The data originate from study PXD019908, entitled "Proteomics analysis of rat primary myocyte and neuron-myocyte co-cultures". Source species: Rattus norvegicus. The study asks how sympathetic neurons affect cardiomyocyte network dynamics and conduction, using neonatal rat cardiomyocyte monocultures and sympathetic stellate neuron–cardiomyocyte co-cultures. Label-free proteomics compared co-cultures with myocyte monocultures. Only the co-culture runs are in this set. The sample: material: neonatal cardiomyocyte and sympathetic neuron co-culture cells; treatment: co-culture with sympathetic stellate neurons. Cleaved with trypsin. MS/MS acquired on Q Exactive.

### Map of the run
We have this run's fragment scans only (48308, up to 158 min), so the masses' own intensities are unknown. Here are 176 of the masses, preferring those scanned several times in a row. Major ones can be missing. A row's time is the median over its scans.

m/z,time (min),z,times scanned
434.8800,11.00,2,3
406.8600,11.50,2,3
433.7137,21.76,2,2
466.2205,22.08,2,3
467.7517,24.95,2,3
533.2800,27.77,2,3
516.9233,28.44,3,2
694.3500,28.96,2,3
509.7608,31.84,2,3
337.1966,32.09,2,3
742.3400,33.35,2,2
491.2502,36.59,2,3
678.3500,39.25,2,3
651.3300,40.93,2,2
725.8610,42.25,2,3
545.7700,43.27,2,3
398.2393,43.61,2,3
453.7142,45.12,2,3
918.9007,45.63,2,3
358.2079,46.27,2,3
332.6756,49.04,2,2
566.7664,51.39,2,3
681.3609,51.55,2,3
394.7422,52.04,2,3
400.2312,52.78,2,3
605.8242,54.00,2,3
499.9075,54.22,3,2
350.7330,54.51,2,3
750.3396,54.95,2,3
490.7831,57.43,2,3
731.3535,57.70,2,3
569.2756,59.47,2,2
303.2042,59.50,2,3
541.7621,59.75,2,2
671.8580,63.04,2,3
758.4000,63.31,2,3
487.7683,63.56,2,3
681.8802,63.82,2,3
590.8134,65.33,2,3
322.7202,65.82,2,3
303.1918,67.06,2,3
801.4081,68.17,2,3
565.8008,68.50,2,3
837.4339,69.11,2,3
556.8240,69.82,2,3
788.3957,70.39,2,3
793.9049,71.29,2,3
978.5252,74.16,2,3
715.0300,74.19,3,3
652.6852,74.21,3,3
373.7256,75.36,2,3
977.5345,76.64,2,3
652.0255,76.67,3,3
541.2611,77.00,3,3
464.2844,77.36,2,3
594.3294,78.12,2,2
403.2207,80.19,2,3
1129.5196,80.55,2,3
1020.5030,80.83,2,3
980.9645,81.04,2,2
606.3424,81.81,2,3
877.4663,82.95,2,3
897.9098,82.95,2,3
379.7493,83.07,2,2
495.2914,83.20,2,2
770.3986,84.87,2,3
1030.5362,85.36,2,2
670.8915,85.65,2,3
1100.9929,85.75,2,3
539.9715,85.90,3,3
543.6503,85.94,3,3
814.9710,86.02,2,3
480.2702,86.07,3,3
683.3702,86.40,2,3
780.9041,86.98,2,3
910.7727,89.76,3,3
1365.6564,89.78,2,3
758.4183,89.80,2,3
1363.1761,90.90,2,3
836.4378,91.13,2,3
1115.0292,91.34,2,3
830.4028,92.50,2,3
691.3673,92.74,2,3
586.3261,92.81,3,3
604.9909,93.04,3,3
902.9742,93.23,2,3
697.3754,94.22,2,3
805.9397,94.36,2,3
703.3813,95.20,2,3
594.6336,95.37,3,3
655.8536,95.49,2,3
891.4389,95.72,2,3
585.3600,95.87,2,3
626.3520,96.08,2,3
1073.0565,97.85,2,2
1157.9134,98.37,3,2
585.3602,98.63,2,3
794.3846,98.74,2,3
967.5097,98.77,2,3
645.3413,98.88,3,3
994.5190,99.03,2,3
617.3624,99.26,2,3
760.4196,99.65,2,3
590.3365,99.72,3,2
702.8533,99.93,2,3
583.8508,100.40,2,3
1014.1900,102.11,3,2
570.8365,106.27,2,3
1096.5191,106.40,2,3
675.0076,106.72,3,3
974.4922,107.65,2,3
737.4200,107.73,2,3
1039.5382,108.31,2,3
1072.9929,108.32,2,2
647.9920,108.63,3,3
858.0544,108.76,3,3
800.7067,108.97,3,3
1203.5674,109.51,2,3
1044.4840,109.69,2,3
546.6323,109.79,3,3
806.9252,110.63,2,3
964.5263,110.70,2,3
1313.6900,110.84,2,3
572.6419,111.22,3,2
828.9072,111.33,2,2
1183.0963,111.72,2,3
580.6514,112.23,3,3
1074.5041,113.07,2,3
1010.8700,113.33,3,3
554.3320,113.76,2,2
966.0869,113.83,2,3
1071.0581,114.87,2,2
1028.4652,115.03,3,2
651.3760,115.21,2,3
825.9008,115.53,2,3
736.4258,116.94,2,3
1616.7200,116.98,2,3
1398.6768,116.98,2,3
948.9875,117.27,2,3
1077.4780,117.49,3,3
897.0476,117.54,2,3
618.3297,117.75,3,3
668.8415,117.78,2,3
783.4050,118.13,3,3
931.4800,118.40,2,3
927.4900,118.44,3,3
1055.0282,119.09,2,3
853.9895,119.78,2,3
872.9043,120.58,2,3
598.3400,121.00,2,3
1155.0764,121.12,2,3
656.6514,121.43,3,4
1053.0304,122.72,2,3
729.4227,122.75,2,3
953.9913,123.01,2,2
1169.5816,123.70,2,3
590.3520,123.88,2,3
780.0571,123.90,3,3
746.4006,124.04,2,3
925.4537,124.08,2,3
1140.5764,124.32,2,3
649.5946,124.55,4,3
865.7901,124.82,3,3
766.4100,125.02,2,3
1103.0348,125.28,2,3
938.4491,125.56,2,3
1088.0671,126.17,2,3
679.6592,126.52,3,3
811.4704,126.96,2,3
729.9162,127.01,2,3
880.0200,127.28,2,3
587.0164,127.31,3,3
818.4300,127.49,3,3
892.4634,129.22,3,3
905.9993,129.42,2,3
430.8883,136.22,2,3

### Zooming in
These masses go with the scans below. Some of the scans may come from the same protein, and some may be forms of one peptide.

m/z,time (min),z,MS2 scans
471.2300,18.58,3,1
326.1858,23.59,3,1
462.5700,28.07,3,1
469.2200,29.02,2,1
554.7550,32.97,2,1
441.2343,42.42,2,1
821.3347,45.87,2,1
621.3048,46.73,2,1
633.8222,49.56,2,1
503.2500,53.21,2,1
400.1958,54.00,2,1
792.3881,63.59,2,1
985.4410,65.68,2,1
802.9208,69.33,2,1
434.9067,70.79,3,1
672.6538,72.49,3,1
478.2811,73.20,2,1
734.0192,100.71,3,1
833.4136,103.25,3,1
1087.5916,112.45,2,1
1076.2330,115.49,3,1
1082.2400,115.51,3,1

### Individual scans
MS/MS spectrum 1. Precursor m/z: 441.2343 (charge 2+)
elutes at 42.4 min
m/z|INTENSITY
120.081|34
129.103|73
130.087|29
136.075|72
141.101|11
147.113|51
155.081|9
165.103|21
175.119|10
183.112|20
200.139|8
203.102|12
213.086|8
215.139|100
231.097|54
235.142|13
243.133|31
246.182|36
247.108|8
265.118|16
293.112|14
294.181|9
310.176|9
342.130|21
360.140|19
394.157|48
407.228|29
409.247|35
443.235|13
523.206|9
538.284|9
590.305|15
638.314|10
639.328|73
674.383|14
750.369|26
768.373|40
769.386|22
Peaks accounted for: y1 at 147.113, y2 at 246.182, y3 at 409.247, y4 at 538.284, y5 at 639.328, y6 at 768.373, b2 at 243.133, y1-18 at 129.103, y1-17 at 130.087, y6-18 at 750.369, a2 at 215.139, internal ET-28 at 203.102, internal ET-18 at 213.086, internal ET at 231.097, internal EY-28 at 265.118, internal EY at 293.112, internal ETE-18 at 342.130, internal ETE at 360.140, internal TEY at 394.157, Imm-Y at 136.075
Best match: LETEYVK 0.99

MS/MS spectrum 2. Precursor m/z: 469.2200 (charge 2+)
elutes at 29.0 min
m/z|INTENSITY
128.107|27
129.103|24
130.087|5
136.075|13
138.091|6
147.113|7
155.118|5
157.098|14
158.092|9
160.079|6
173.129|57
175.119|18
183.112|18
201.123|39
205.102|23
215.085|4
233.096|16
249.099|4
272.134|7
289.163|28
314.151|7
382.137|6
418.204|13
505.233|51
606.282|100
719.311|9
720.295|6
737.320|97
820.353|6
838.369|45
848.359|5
Peaks accounted for: y1 at 175.119, y3 at 289.163, y4 at 418.204, y5 at 505.233, y6 at 606.282, y7 at 737.320, y8 at 838.369, b2 at 201.123, y1-17 at 158.092, y3-17 at 272.134, y7-18 at 719.311, y7-17 at 720.295, y8-18 at 820.353, b2-18 at 183.112, b3-18 at 314.151, a2 at 173.129, internal TM-28 at 205.102, internal TM-18 at 215.085, internal TM at 233.096
Best match: VTMTSEGGR 0.90

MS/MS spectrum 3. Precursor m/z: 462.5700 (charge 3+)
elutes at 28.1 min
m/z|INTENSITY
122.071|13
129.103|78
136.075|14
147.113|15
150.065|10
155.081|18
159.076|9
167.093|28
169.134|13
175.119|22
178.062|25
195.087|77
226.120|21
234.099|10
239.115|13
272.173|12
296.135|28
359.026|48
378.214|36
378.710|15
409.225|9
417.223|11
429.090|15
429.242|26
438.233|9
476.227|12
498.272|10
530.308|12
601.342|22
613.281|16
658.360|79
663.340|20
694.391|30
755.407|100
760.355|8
Peaks accounted for: y1 at 175.119, y3 at 417.223, y4 at 530.308, y5 at 601.342, y6 at 658.360, y7 at 755.407, y7^2 at 378.214, b2 at 195.087, b3 at 296.135, y8-17^2 at 438.233, b5-18 at 476.227, b6-18 at 613.281, a2 at 167.093, internal PG at 155.081, internal PGA at 226.120, internal HT at 239.115
Best match: GHTPTHPGALNQR 0.99

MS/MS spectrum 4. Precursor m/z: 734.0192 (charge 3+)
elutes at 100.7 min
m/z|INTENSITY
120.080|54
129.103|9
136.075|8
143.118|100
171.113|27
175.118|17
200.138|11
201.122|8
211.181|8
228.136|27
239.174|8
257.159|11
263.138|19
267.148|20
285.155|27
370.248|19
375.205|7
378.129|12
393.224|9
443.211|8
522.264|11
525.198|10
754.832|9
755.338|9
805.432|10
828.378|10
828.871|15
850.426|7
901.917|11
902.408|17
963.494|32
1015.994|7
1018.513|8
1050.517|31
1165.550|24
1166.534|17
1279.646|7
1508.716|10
Peaks accounted for: y1 at 175.118, y3 at 393.224, y4 at 522.264, y8 at 963.494, y9 at 1050.517, y10 at 1165.550, y13^2 at 754.832, y14^2 at 828.378, y15^2 at 901.917, b2 at 171.113, b3 at 228.136, b4 at 285.155, b4-18 at 267.148, a2 at 143.118, a3 at 200.138, a4 at 257.159, internal GGIF at 375.205, internal FDD at 378.129, internal FFDD at 525.198, Imm-F at 120.080, y13^2 iso1 at 755.338
Best match: GIGGIFFDDLDSPSKEEAFR 0.99

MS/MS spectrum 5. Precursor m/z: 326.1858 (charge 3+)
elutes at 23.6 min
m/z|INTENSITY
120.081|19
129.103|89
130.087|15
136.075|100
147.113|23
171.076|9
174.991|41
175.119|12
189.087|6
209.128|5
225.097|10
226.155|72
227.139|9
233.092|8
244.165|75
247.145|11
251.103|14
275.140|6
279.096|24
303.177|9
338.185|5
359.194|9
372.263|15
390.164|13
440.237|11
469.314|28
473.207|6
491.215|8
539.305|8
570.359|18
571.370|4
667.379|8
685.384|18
Peaks accounted for: y1 at 147.113, y2 at 244.165, y3 at 372.263, y4 at 469.314, y5 at 570.359, y6 at 685.384, y1-18 at 129.103, y1-17 at 130.087, y2-18 at 226.155, y2-17 at 227.139, y6-18 at 667.379, b2-17 at 275.140, b3-17 at 390.164, b4-17 at 491.215, internal YD-28 at 251.103, internal YD at 279.096, Imm-Y at 136.075
Best match: KYDTPKPK 0.99

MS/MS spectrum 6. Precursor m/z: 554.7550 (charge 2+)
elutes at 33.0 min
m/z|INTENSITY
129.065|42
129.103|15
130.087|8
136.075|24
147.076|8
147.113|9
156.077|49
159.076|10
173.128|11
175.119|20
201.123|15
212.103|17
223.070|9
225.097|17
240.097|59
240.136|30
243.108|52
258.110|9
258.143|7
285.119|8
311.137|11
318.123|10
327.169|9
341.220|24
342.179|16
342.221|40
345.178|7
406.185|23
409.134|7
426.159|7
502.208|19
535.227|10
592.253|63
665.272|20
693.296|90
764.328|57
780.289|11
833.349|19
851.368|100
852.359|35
Peaks accounted for: y1 at 175.119, y3 at 406.185, y4 at 535.227, y5 at 592.253, y6 at 693.296, y7 at 764.328, y8 at 851.368, b3 at 258.143, b4 at 345.178, y2-17 at 318.123, y8-18 at 833.349, b3-18 at 240.136, b4-18 at 327.169, internal SA at 159.076, internal SL-28 at 173.128, internal SL at 201.123, internal GEA-18 at 240.097, internal GEA at 258.110
Best match: GSLSATGEAC[+57.0215]R 0.99

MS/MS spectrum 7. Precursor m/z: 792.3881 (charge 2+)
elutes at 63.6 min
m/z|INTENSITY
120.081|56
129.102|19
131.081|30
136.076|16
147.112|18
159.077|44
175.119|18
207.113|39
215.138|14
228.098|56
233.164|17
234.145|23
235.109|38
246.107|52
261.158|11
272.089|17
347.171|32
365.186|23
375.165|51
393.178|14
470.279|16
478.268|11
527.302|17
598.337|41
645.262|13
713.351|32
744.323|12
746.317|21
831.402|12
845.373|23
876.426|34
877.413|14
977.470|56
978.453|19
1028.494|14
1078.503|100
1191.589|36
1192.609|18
Peaks accounted for: y1 at 147.112, y2 at 234.145, y4 at 470.279, y5 at 527.302, y6 at 598.337, y7 at 713.351, y8 at 876.426, y9 at 977.470, y10 at 1078.503, y11 at 1191.589, b2 at 159.077, b3 at 246.107, b4 at 393.178, y1-18 at 129.102, b3-18 at 228.098, b4-18 at 375.165, a2 at 131.081, internal SF-28 at 207.113, internal LT at 215.138, internal FL-28 at 233.164, internal SF at 235.109, internal FL at 261.158, Imm-F at 120.081, Imm-Y at 136.076
Best match: SASFLTTYDAGHVSK 0.99

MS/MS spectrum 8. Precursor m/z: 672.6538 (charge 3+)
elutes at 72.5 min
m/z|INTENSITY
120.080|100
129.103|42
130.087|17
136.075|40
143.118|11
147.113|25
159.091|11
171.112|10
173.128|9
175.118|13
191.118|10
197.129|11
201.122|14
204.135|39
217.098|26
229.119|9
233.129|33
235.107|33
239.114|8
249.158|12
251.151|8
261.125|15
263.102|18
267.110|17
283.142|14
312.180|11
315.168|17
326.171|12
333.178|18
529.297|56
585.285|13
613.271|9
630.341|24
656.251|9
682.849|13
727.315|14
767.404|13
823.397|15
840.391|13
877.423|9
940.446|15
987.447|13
Peaks accounted for: y1 at 147.113, y2 at 204.135, y3 at 333.178, y5 at 529.297, y6 at 630.341, y7 at 767.404, y12^2 at 682.849, y15^2 at 877.423, y15^3 at 585.285, b2 at 263.102, y1-18 at 129.103, y1-17 at 130.087, y3-18 at 315.168, a2 at 235.107, internal PV at 197.129, internal VE-28 at 201.122, internal VE at 229.119, internal PY-28 at 233.129, internal HT at 239.114, internal PY at 261.125, internal EH at 267.110, internal PVE at 326.171, Imm-F at 120.080, Imm-Y at 136.075
Best match: FDPYEHEALFHTPVEGK 0.99

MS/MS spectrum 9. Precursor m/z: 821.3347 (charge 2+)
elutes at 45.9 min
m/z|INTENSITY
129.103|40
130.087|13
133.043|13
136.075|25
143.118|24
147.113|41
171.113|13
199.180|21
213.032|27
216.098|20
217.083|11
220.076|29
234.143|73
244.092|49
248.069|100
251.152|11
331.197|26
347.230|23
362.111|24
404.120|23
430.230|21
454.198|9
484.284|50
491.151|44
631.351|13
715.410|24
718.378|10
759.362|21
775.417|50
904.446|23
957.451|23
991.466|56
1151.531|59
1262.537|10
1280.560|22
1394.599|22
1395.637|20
Peaks accounted for: y1 at 147.113, y2 at 234.143, y3 at 347.230, y4 at 484.284, y5 at 631.351, y6 at 718.378, y7 at 775.417, y8 at 904.446, y9 at 991.466, y10 at 1151.531, y11 at 1280.560, y12 at 1394.599, b2 at 248.069, b3 at 362.111, b4 at 491.151, y1-18 at 129.103, y1-17 at 130.087, y11-18 at 1262.537, a2 at 220.076, internal NE-28 at 216.098, internal NE at 244.092, internal C[+57.0215]NE at 404.120, Imm-C(cam) at 133.043
Best match: SC[+57.0215]NEC[+57.0215]SEGSFHLSK 0.99

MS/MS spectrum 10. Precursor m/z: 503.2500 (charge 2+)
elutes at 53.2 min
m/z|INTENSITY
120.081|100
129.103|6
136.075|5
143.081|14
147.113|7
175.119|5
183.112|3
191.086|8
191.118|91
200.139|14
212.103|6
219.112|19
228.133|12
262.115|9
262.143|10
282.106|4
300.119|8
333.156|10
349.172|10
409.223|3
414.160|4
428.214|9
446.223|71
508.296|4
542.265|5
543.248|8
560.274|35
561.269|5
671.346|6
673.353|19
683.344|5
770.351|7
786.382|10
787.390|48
Peaks accounted for: y1 at 147.113, y2 at 262.143, y3 at 349.172, y4 at 446.223, y6 at 673.353, y7 at 787.390, b2 at 219.112, b3 at 333.156, b5 at 560.274, y1-18 at 129.103, y4-18 at 428.214, b5-18 at 542.265, b5-17 at 543.248, a2 at 191.118, internal NI-28 at 200.139, internal NP at 212.103, internal NI at 228.133, internal PSD-18 at 282.106, internal PSD at 300.119, internal NPSD at 414.160, Imm-F at 120.081
Best match: AFNINPSDK 0.90

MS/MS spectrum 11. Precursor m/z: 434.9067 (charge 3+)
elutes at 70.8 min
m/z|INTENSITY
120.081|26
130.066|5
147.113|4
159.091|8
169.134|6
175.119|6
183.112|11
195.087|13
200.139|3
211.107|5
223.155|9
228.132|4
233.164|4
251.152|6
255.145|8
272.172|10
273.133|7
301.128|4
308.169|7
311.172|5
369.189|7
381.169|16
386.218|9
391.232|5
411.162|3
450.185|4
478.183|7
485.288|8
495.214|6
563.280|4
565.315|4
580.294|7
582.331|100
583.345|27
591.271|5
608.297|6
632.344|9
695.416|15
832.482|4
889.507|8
Peaks accounted for: y1 at 175.119, y2 at 272.172, y3 at 386.218, y4 at 485.288, y5 at 582.331, y6 at 695.416, y7 at 832.482, y8 at 889.507, b2 at 228.132, b5 at 608.297, y2-17 at 255.145, y3-17 at 369.189, y5-17 at 565.315, b2-17 at 211.107, b5-17 at 591.271, a2 at 200.139, internal GH at 195.087, internal HI-28 at 223.155, internal HI at 251.152, internal NW-28 at 273.133, internal NW at 301.128, internal PVN at 311.172, internal WGH at 381.169, internal NWGH at 495.214, Imm-W at 159.091
Best match: LNWGHIPVNPR 0.99

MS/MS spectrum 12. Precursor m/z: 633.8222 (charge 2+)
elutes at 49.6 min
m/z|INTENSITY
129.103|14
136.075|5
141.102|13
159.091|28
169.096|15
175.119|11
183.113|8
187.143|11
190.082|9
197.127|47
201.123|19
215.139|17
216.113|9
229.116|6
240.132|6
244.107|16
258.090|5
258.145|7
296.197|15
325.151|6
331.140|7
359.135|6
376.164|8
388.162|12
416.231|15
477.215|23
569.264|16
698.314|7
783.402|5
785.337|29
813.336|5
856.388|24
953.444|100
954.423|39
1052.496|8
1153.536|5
Peaks accounted for: y1 at 175.119, y5 at 569.264, y6 at 698.314, y7 at 785.337, y8 at 856.388, y9 at 953.444, y9^2 at 477.215, y10 at 1052.496, y11 at 1153.536, b2 at 215.139, b2-18 at 197.127, b3-18 at 296.197, a2 at 187.143, internal PA-28 at 141.102, internal PA at 169.096, internal TV-18 at 183.113, internal TV at 201.123, Imm-Y at 136.075
Best match: ITVPASEGSSYR 0.99

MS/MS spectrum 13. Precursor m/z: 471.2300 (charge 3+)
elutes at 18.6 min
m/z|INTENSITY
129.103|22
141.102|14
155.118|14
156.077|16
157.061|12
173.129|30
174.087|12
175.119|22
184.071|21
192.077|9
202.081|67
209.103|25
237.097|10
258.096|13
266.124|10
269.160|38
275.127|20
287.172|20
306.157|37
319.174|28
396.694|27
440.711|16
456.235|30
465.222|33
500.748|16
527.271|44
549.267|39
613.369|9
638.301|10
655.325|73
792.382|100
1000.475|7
Peaks accounted for: y1 at 175.119, y3 at 319.174, y4 at 456.235, y5 at 527.271, y6 at 655.325, y7 at 792.382, y7^2 at 396.694, y8^2 at 465.222, y9 at 1000.475, y9^2 at 500.748, y10^2 at 549.267, b3 at 202.081, y6-17 at 638.301, b3-18 at 184.071, a3 at 174.087, internal AH at 209.103, internal HQ at 266.124, internal PAH at 306.157
Best match: GGSLPAHHQAHGSR 0.90

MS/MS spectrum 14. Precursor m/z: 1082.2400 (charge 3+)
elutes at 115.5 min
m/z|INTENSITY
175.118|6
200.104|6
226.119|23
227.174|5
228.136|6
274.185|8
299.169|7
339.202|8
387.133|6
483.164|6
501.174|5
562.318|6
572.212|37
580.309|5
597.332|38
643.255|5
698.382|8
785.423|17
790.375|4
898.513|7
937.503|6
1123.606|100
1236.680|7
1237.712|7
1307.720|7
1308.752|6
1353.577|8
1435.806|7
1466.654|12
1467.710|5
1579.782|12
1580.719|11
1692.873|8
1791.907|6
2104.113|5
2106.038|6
Peaks accounted for: y1 at 175.118, y2 at 274.185, y5 at 597.332, y5^2 at 299.169, y6 at 698.382, y7 at 785.423, y8 at 898.513, y10 at 1123.606, y10^2 at 562.318, y11 at 1236.680, y12 at 1307.720, y13 at 1435.806, y5-17 at 580.309, b5-17 at 501.174, b6-17 at 572.212, b7-17 at 643.255, b14-17 at 1353.577, b15-17 at 1466.654, b16-17 at 1579.782, b16-17^2 at 790.375, b18-17 at 1791.907, b21-17 at 2104.113, internal QA at 200.104, internal PQ at 226.119, internal LL at 227.174, internal VQ at 228.136, internal LPQ at 339.202
Best match: C[+57.0215]AATNAAGTTQSHVLLLVQALPQISTPPEVR picked at isotope +1 0.55 / C[+57.0215]AATN[+0.9840]AAGTTQSHVLLLVQALPQISTPPEVR 0.30
The 1 Da shift has two readings: isotope or deamidation.

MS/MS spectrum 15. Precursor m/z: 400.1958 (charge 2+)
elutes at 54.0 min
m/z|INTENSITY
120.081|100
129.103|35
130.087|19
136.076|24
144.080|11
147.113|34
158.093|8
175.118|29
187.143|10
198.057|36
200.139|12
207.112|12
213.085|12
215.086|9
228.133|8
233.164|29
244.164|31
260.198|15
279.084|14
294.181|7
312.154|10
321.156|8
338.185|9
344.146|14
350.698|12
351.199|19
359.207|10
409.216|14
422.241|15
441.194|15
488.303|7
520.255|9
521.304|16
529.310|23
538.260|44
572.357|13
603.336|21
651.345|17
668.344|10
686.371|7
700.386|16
Peaks accounted for: y1 at 147.113, y2 at 294.181, y3 at 351.199, y4 at 422.241, y5 at 521.304, y6 at 668.344, b2 at 279.084, y1-18 at 129.103, y1-17 at 130.087, b2-64 at 215.086, internal VAG at 228.133, Imm-F at 120.081
Best match: MM[+15.9949]VAGFK 0.90 / M[+15.9949]MVAGFK 0.05
Same sequence; the site is what is uncertain.

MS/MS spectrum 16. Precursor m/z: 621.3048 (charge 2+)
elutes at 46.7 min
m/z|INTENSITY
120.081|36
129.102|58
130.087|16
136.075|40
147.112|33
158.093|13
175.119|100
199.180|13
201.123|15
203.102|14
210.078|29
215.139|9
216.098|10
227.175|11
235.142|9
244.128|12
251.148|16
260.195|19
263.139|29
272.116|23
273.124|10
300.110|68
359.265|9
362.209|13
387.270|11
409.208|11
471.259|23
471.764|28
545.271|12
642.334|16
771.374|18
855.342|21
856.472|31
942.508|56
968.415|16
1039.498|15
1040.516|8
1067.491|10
Peaks accounted for: y1 at 175.119, y3 at 387.270, y8 at 942.508, b2 at 300.110, b7 at 855.342, b8 at 968.415, b9 at 1067.491, y1-17 at 158.093, a2 at 272.116, a9 at 1039.498
Best match: C[+39.9949]RPSNQELVR 0.40

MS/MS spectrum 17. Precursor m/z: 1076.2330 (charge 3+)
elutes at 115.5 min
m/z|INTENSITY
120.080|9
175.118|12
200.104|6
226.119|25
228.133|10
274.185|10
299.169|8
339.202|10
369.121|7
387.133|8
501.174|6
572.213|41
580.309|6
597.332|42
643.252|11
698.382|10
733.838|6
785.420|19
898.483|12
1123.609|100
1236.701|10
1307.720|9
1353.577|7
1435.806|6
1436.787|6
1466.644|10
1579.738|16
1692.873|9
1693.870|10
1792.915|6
Peaks accounted for: y1 at 175.118, y2 at 274.185, y5 at 597.332, y5^2 at 299.169, y6 at 698.382, y7 at 785.420, y8 at 898.483, y10 at 1123.609, y11 at 1236.701, y12 at 1307.720, y13 at 1435.806, b4 at 387.133, b5 at 501.174, b6 at 572.213, b7 at 643.252, b14 at 1353.577, b15 at 1466.644, b15^2 at 733.838, b16 at 1579.738, y5-17 at 580.309, b4-18 at 369.121, internal QA at 200.104, internal PQ at 226.119, internal VQ at 228.133, internal LPQ at 339.202
Best match: C[+39.9949]AATNAAGTTQSHVLLLVQALPQISTPPEVR 0.70

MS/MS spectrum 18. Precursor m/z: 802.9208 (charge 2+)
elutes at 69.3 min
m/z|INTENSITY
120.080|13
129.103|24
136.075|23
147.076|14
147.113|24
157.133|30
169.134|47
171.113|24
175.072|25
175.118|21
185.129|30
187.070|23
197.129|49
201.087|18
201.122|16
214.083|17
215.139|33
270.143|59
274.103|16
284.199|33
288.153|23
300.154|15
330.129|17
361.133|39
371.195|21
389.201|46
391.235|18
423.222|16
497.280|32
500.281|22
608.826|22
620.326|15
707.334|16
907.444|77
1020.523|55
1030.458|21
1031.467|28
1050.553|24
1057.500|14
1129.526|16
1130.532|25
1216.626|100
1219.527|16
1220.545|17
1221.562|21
Peaks accounted for: y1 at 147.113, y6 at 620.326, y9 at 907.444, y10 at 1020.523, y12 at 1216.626, y12^2 at 608.826, b2 at 175.072, b3 at 288.153, b4 at 389.201, y1-18 at 129.103, b3-18 at 270.143, b4-18 at 371.195, a2 at 147.076, internal SDA at 274.103
Best match: SSLTPVLGTESDATVK 0.90

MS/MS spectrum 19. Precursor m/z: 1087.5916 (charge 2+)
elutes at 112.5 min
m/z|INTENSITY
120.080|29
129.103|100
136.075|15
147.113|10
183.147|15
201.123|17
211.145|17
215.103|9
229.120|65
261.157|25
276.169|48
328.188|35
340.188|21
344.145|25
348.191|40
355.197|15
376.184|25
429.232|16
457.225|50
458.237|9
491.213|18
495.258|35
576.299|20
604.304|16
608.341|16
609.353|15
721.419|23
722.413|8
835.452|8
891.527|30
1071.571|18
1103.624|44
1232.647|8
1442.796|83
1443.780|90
Peaks accounted for: y1 at 147.113, y3 at 261.157, y4 at 348.191, y5 at 495.258, y6 at 608.341, y7 at 721.419, y9 at 891.527, y11 at 1103.624, y12 at 1232.647, y14 at 1442.796, b2 at 229.120, b3 at 328.188, b4 at 457.225, b5 at 604.304, b9 at 1071.571, y1-18 at 129.103, b10-17^2 at 576.299, a2 at 201.123, a4 at 429.232, internal PL at 211.145, internal DV at 215.103, internal FK at 276.169, internal PLE at 340.188, internal DVE at 344.145, internal DVEF at 491.213, Imm-F at 120.080
Best match: LDVEFKPLEPDGILLFSGGK 0.99

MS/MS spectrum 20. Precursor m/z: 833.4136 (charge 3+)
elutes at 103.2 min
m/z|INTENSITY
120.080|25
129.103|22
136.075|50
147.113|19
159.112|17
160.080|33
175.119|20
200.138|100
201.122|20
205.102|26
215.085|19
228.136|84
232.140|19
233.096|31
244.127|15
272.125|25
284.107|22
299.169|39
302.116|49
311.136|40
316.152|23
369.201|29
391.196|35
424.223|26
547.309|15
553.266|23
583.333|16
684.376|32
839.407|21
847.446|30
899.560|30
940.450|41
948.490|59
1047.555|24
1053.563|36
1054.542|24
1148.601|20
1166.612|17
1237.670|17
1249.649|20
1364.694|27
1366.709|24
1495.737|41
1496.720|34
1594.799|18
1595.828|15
Peaks accounted for: y1 at 175.119, y2 at 232.140, y3 at 369.201, y5 at 583.333, y6 at 684.376, y7 at 847.446, y7^2 at 424.223, y8 at 948.490, y9 at 1047.555, y10 at 1148.601, y11 at 1249.649, y12 at 1364.694, y13 at 1495.737, y14 at 1594.799, b2 at 233.096, b2-18 at 215.085, b3-18 at 302.116, a2 at 205.102, internal LS at 201.122, internal SVG at 244.127, internal LSD at 316.152, Imm-Y at 136.075
Best match: MTSVGLSDIVMDTTVTYTTIHGR 0.99

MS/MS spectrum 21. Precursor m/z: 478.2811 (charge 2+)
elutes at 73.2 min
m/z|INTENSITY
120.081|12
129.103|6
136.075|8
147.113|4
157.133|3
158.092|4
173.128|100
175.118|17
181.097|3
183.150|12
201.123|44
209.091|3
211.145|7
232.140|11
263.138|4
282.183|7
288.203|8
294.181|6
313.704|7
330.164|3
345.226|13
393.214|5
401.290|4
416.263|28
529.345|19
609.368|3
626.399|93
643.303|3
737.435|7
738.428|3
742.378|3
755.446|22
Peaks accounted for: y1 at 175.118, y2 at 232.140, y3 at 345.226, y4 at 416.263, y5 at 529.345, y6 at 626.399, y6^2 at 313.704, y7 at 755.446, b2 at 201.123, b3 at 330.164, y1-17 at 158.092, y6-17 at 609.368, y7-18 at 737.435, y7-17 at 738.428, a2 at 173.128, internal PL-28 at 183.150, internal PL at 211.145, internal PLA at 282.183
Best match: SLEPLALGR 0.99

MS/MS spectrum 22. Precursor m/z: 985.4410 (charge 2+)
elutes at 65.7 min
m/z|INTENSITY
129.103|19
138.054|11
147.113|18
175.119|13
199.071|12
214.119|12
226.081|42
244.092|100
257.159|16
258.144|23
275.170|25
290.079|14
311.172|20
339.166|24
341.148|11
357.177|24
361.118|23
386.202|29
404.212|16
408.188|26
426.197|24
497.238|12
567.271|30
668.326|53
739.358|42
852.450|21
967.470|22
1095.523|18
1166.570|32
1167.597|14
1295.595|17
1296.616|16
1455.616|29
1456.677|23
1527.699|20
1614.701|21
Peaks accounted for: y1 at 147.113, y2 at 275.170, y3 at 404.212, y4 at 567.271, y5 at 668.326, y6 at 739.358, y7 at 852.450, y8 at 967.470, y9 at 1095.523, y10 at 1166.570, y11 at 1295.595, y12 at 1455.616, b2 at 244.092, b3 at 357.177, y1-18 at 129.103, y2-18 at 257.159, y2-17 at 258.144, y3-18 at 386.202, b2-18 at 226.081, b3-18 at 339.166, b4-18 at 426.197, b5-18 at 497.238, internal C[+57.0215]E at 290.079, internal AC[+57.0215]E at 361.118
Best match: ENLSAC[+57.0215]EAQDLATYEQK 0.99

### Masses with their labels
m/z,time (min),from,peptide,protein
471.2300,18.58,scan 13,GGSLPAHHQAHGSR,Hspg2
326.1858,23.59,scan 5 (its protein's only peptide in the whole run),KYDTPKPK,Ssr2 (rests on one peptide)
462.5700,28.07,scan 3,GHTPTHPGALNQR,Hspg2
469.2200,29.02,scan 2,VTMTSEGGR,Hspg2
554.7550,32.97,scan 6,GSLSATGEAC[+57.0215]R,Hspg2
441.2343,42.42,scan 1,LETEYVK,Hspg2
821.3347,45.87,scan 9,SC[+57.0215]NEC[+57.0215]SEGSFHLSK,Hspg2
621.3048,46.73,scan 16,C[+39.9949]RPSNQELVR (only a guess),"Hspg2, if the peptide is right"
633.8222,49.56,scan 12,ITVPASEGSSYR,Hspg2
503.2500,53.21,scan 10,AFNINPSDK,Lamp1
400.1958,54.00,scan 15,MM[+15.9949]VAGFK (site uncertain),Hnrnpu
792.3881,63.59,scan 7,SASFLTTYDAGHVSK,Lamp1
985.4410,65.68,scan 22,ENLSAC[+57.0215]EAQDLATYEQK,Mrps27
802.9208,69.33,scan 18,SSLTPVLGTESDATVK,Mylk
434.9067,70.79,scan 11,LNWGHIPVNPR,Hspg2
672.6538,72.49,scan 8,FDPYEHEALFHTPVEGK,Grpel1
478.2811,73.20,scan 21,SLEPLALGR,Hspg2
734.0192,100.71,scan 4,GIGGIFFDDLDSPSKEEAFR,Cpox
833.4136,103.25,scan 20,MTSVGLSDIVMDTTVTYTTIHGR,Hspg2
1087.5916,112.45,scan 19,LDVEFKPLEPDGILLFSGGK,Hspg2
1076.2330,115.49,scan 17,C[+39.9949]AATNAAGTTQSHVLLLVQALPQISTPPEVR (uncertain),"Hspg2, if the peptide is right"
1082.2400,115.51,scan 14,C[+57.0215]AATNAAGTTQSHVLLLVQALPQISTPPEVR picked at isotope +1 (uncertain),Hspg2

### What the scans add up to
- Scans 1, 2, 3, 6, 9, 11, 12, 13, 14, 19, 20 and 21: 12 peptides of Basement membrane-specific heparan sulfate proteoglycan core protein (Hspg2, A0A8I6A2S5). These scans cover residues 119-125, 458-477, 664-676, 718-740, 899-909, 918-931, 2780-2793, 3020-3031, 3567-3597, 3965-3984 and 4016-4024 of its 4402 residues. Scans 16 and 17 may belong here too.
- Scans 7 and 10: 2 peptides of Lysosome-associated membrane glycoprotein 1 (Lamp1, P14562). These scans cover residues 42-56 and 247-255 of its 407 residues.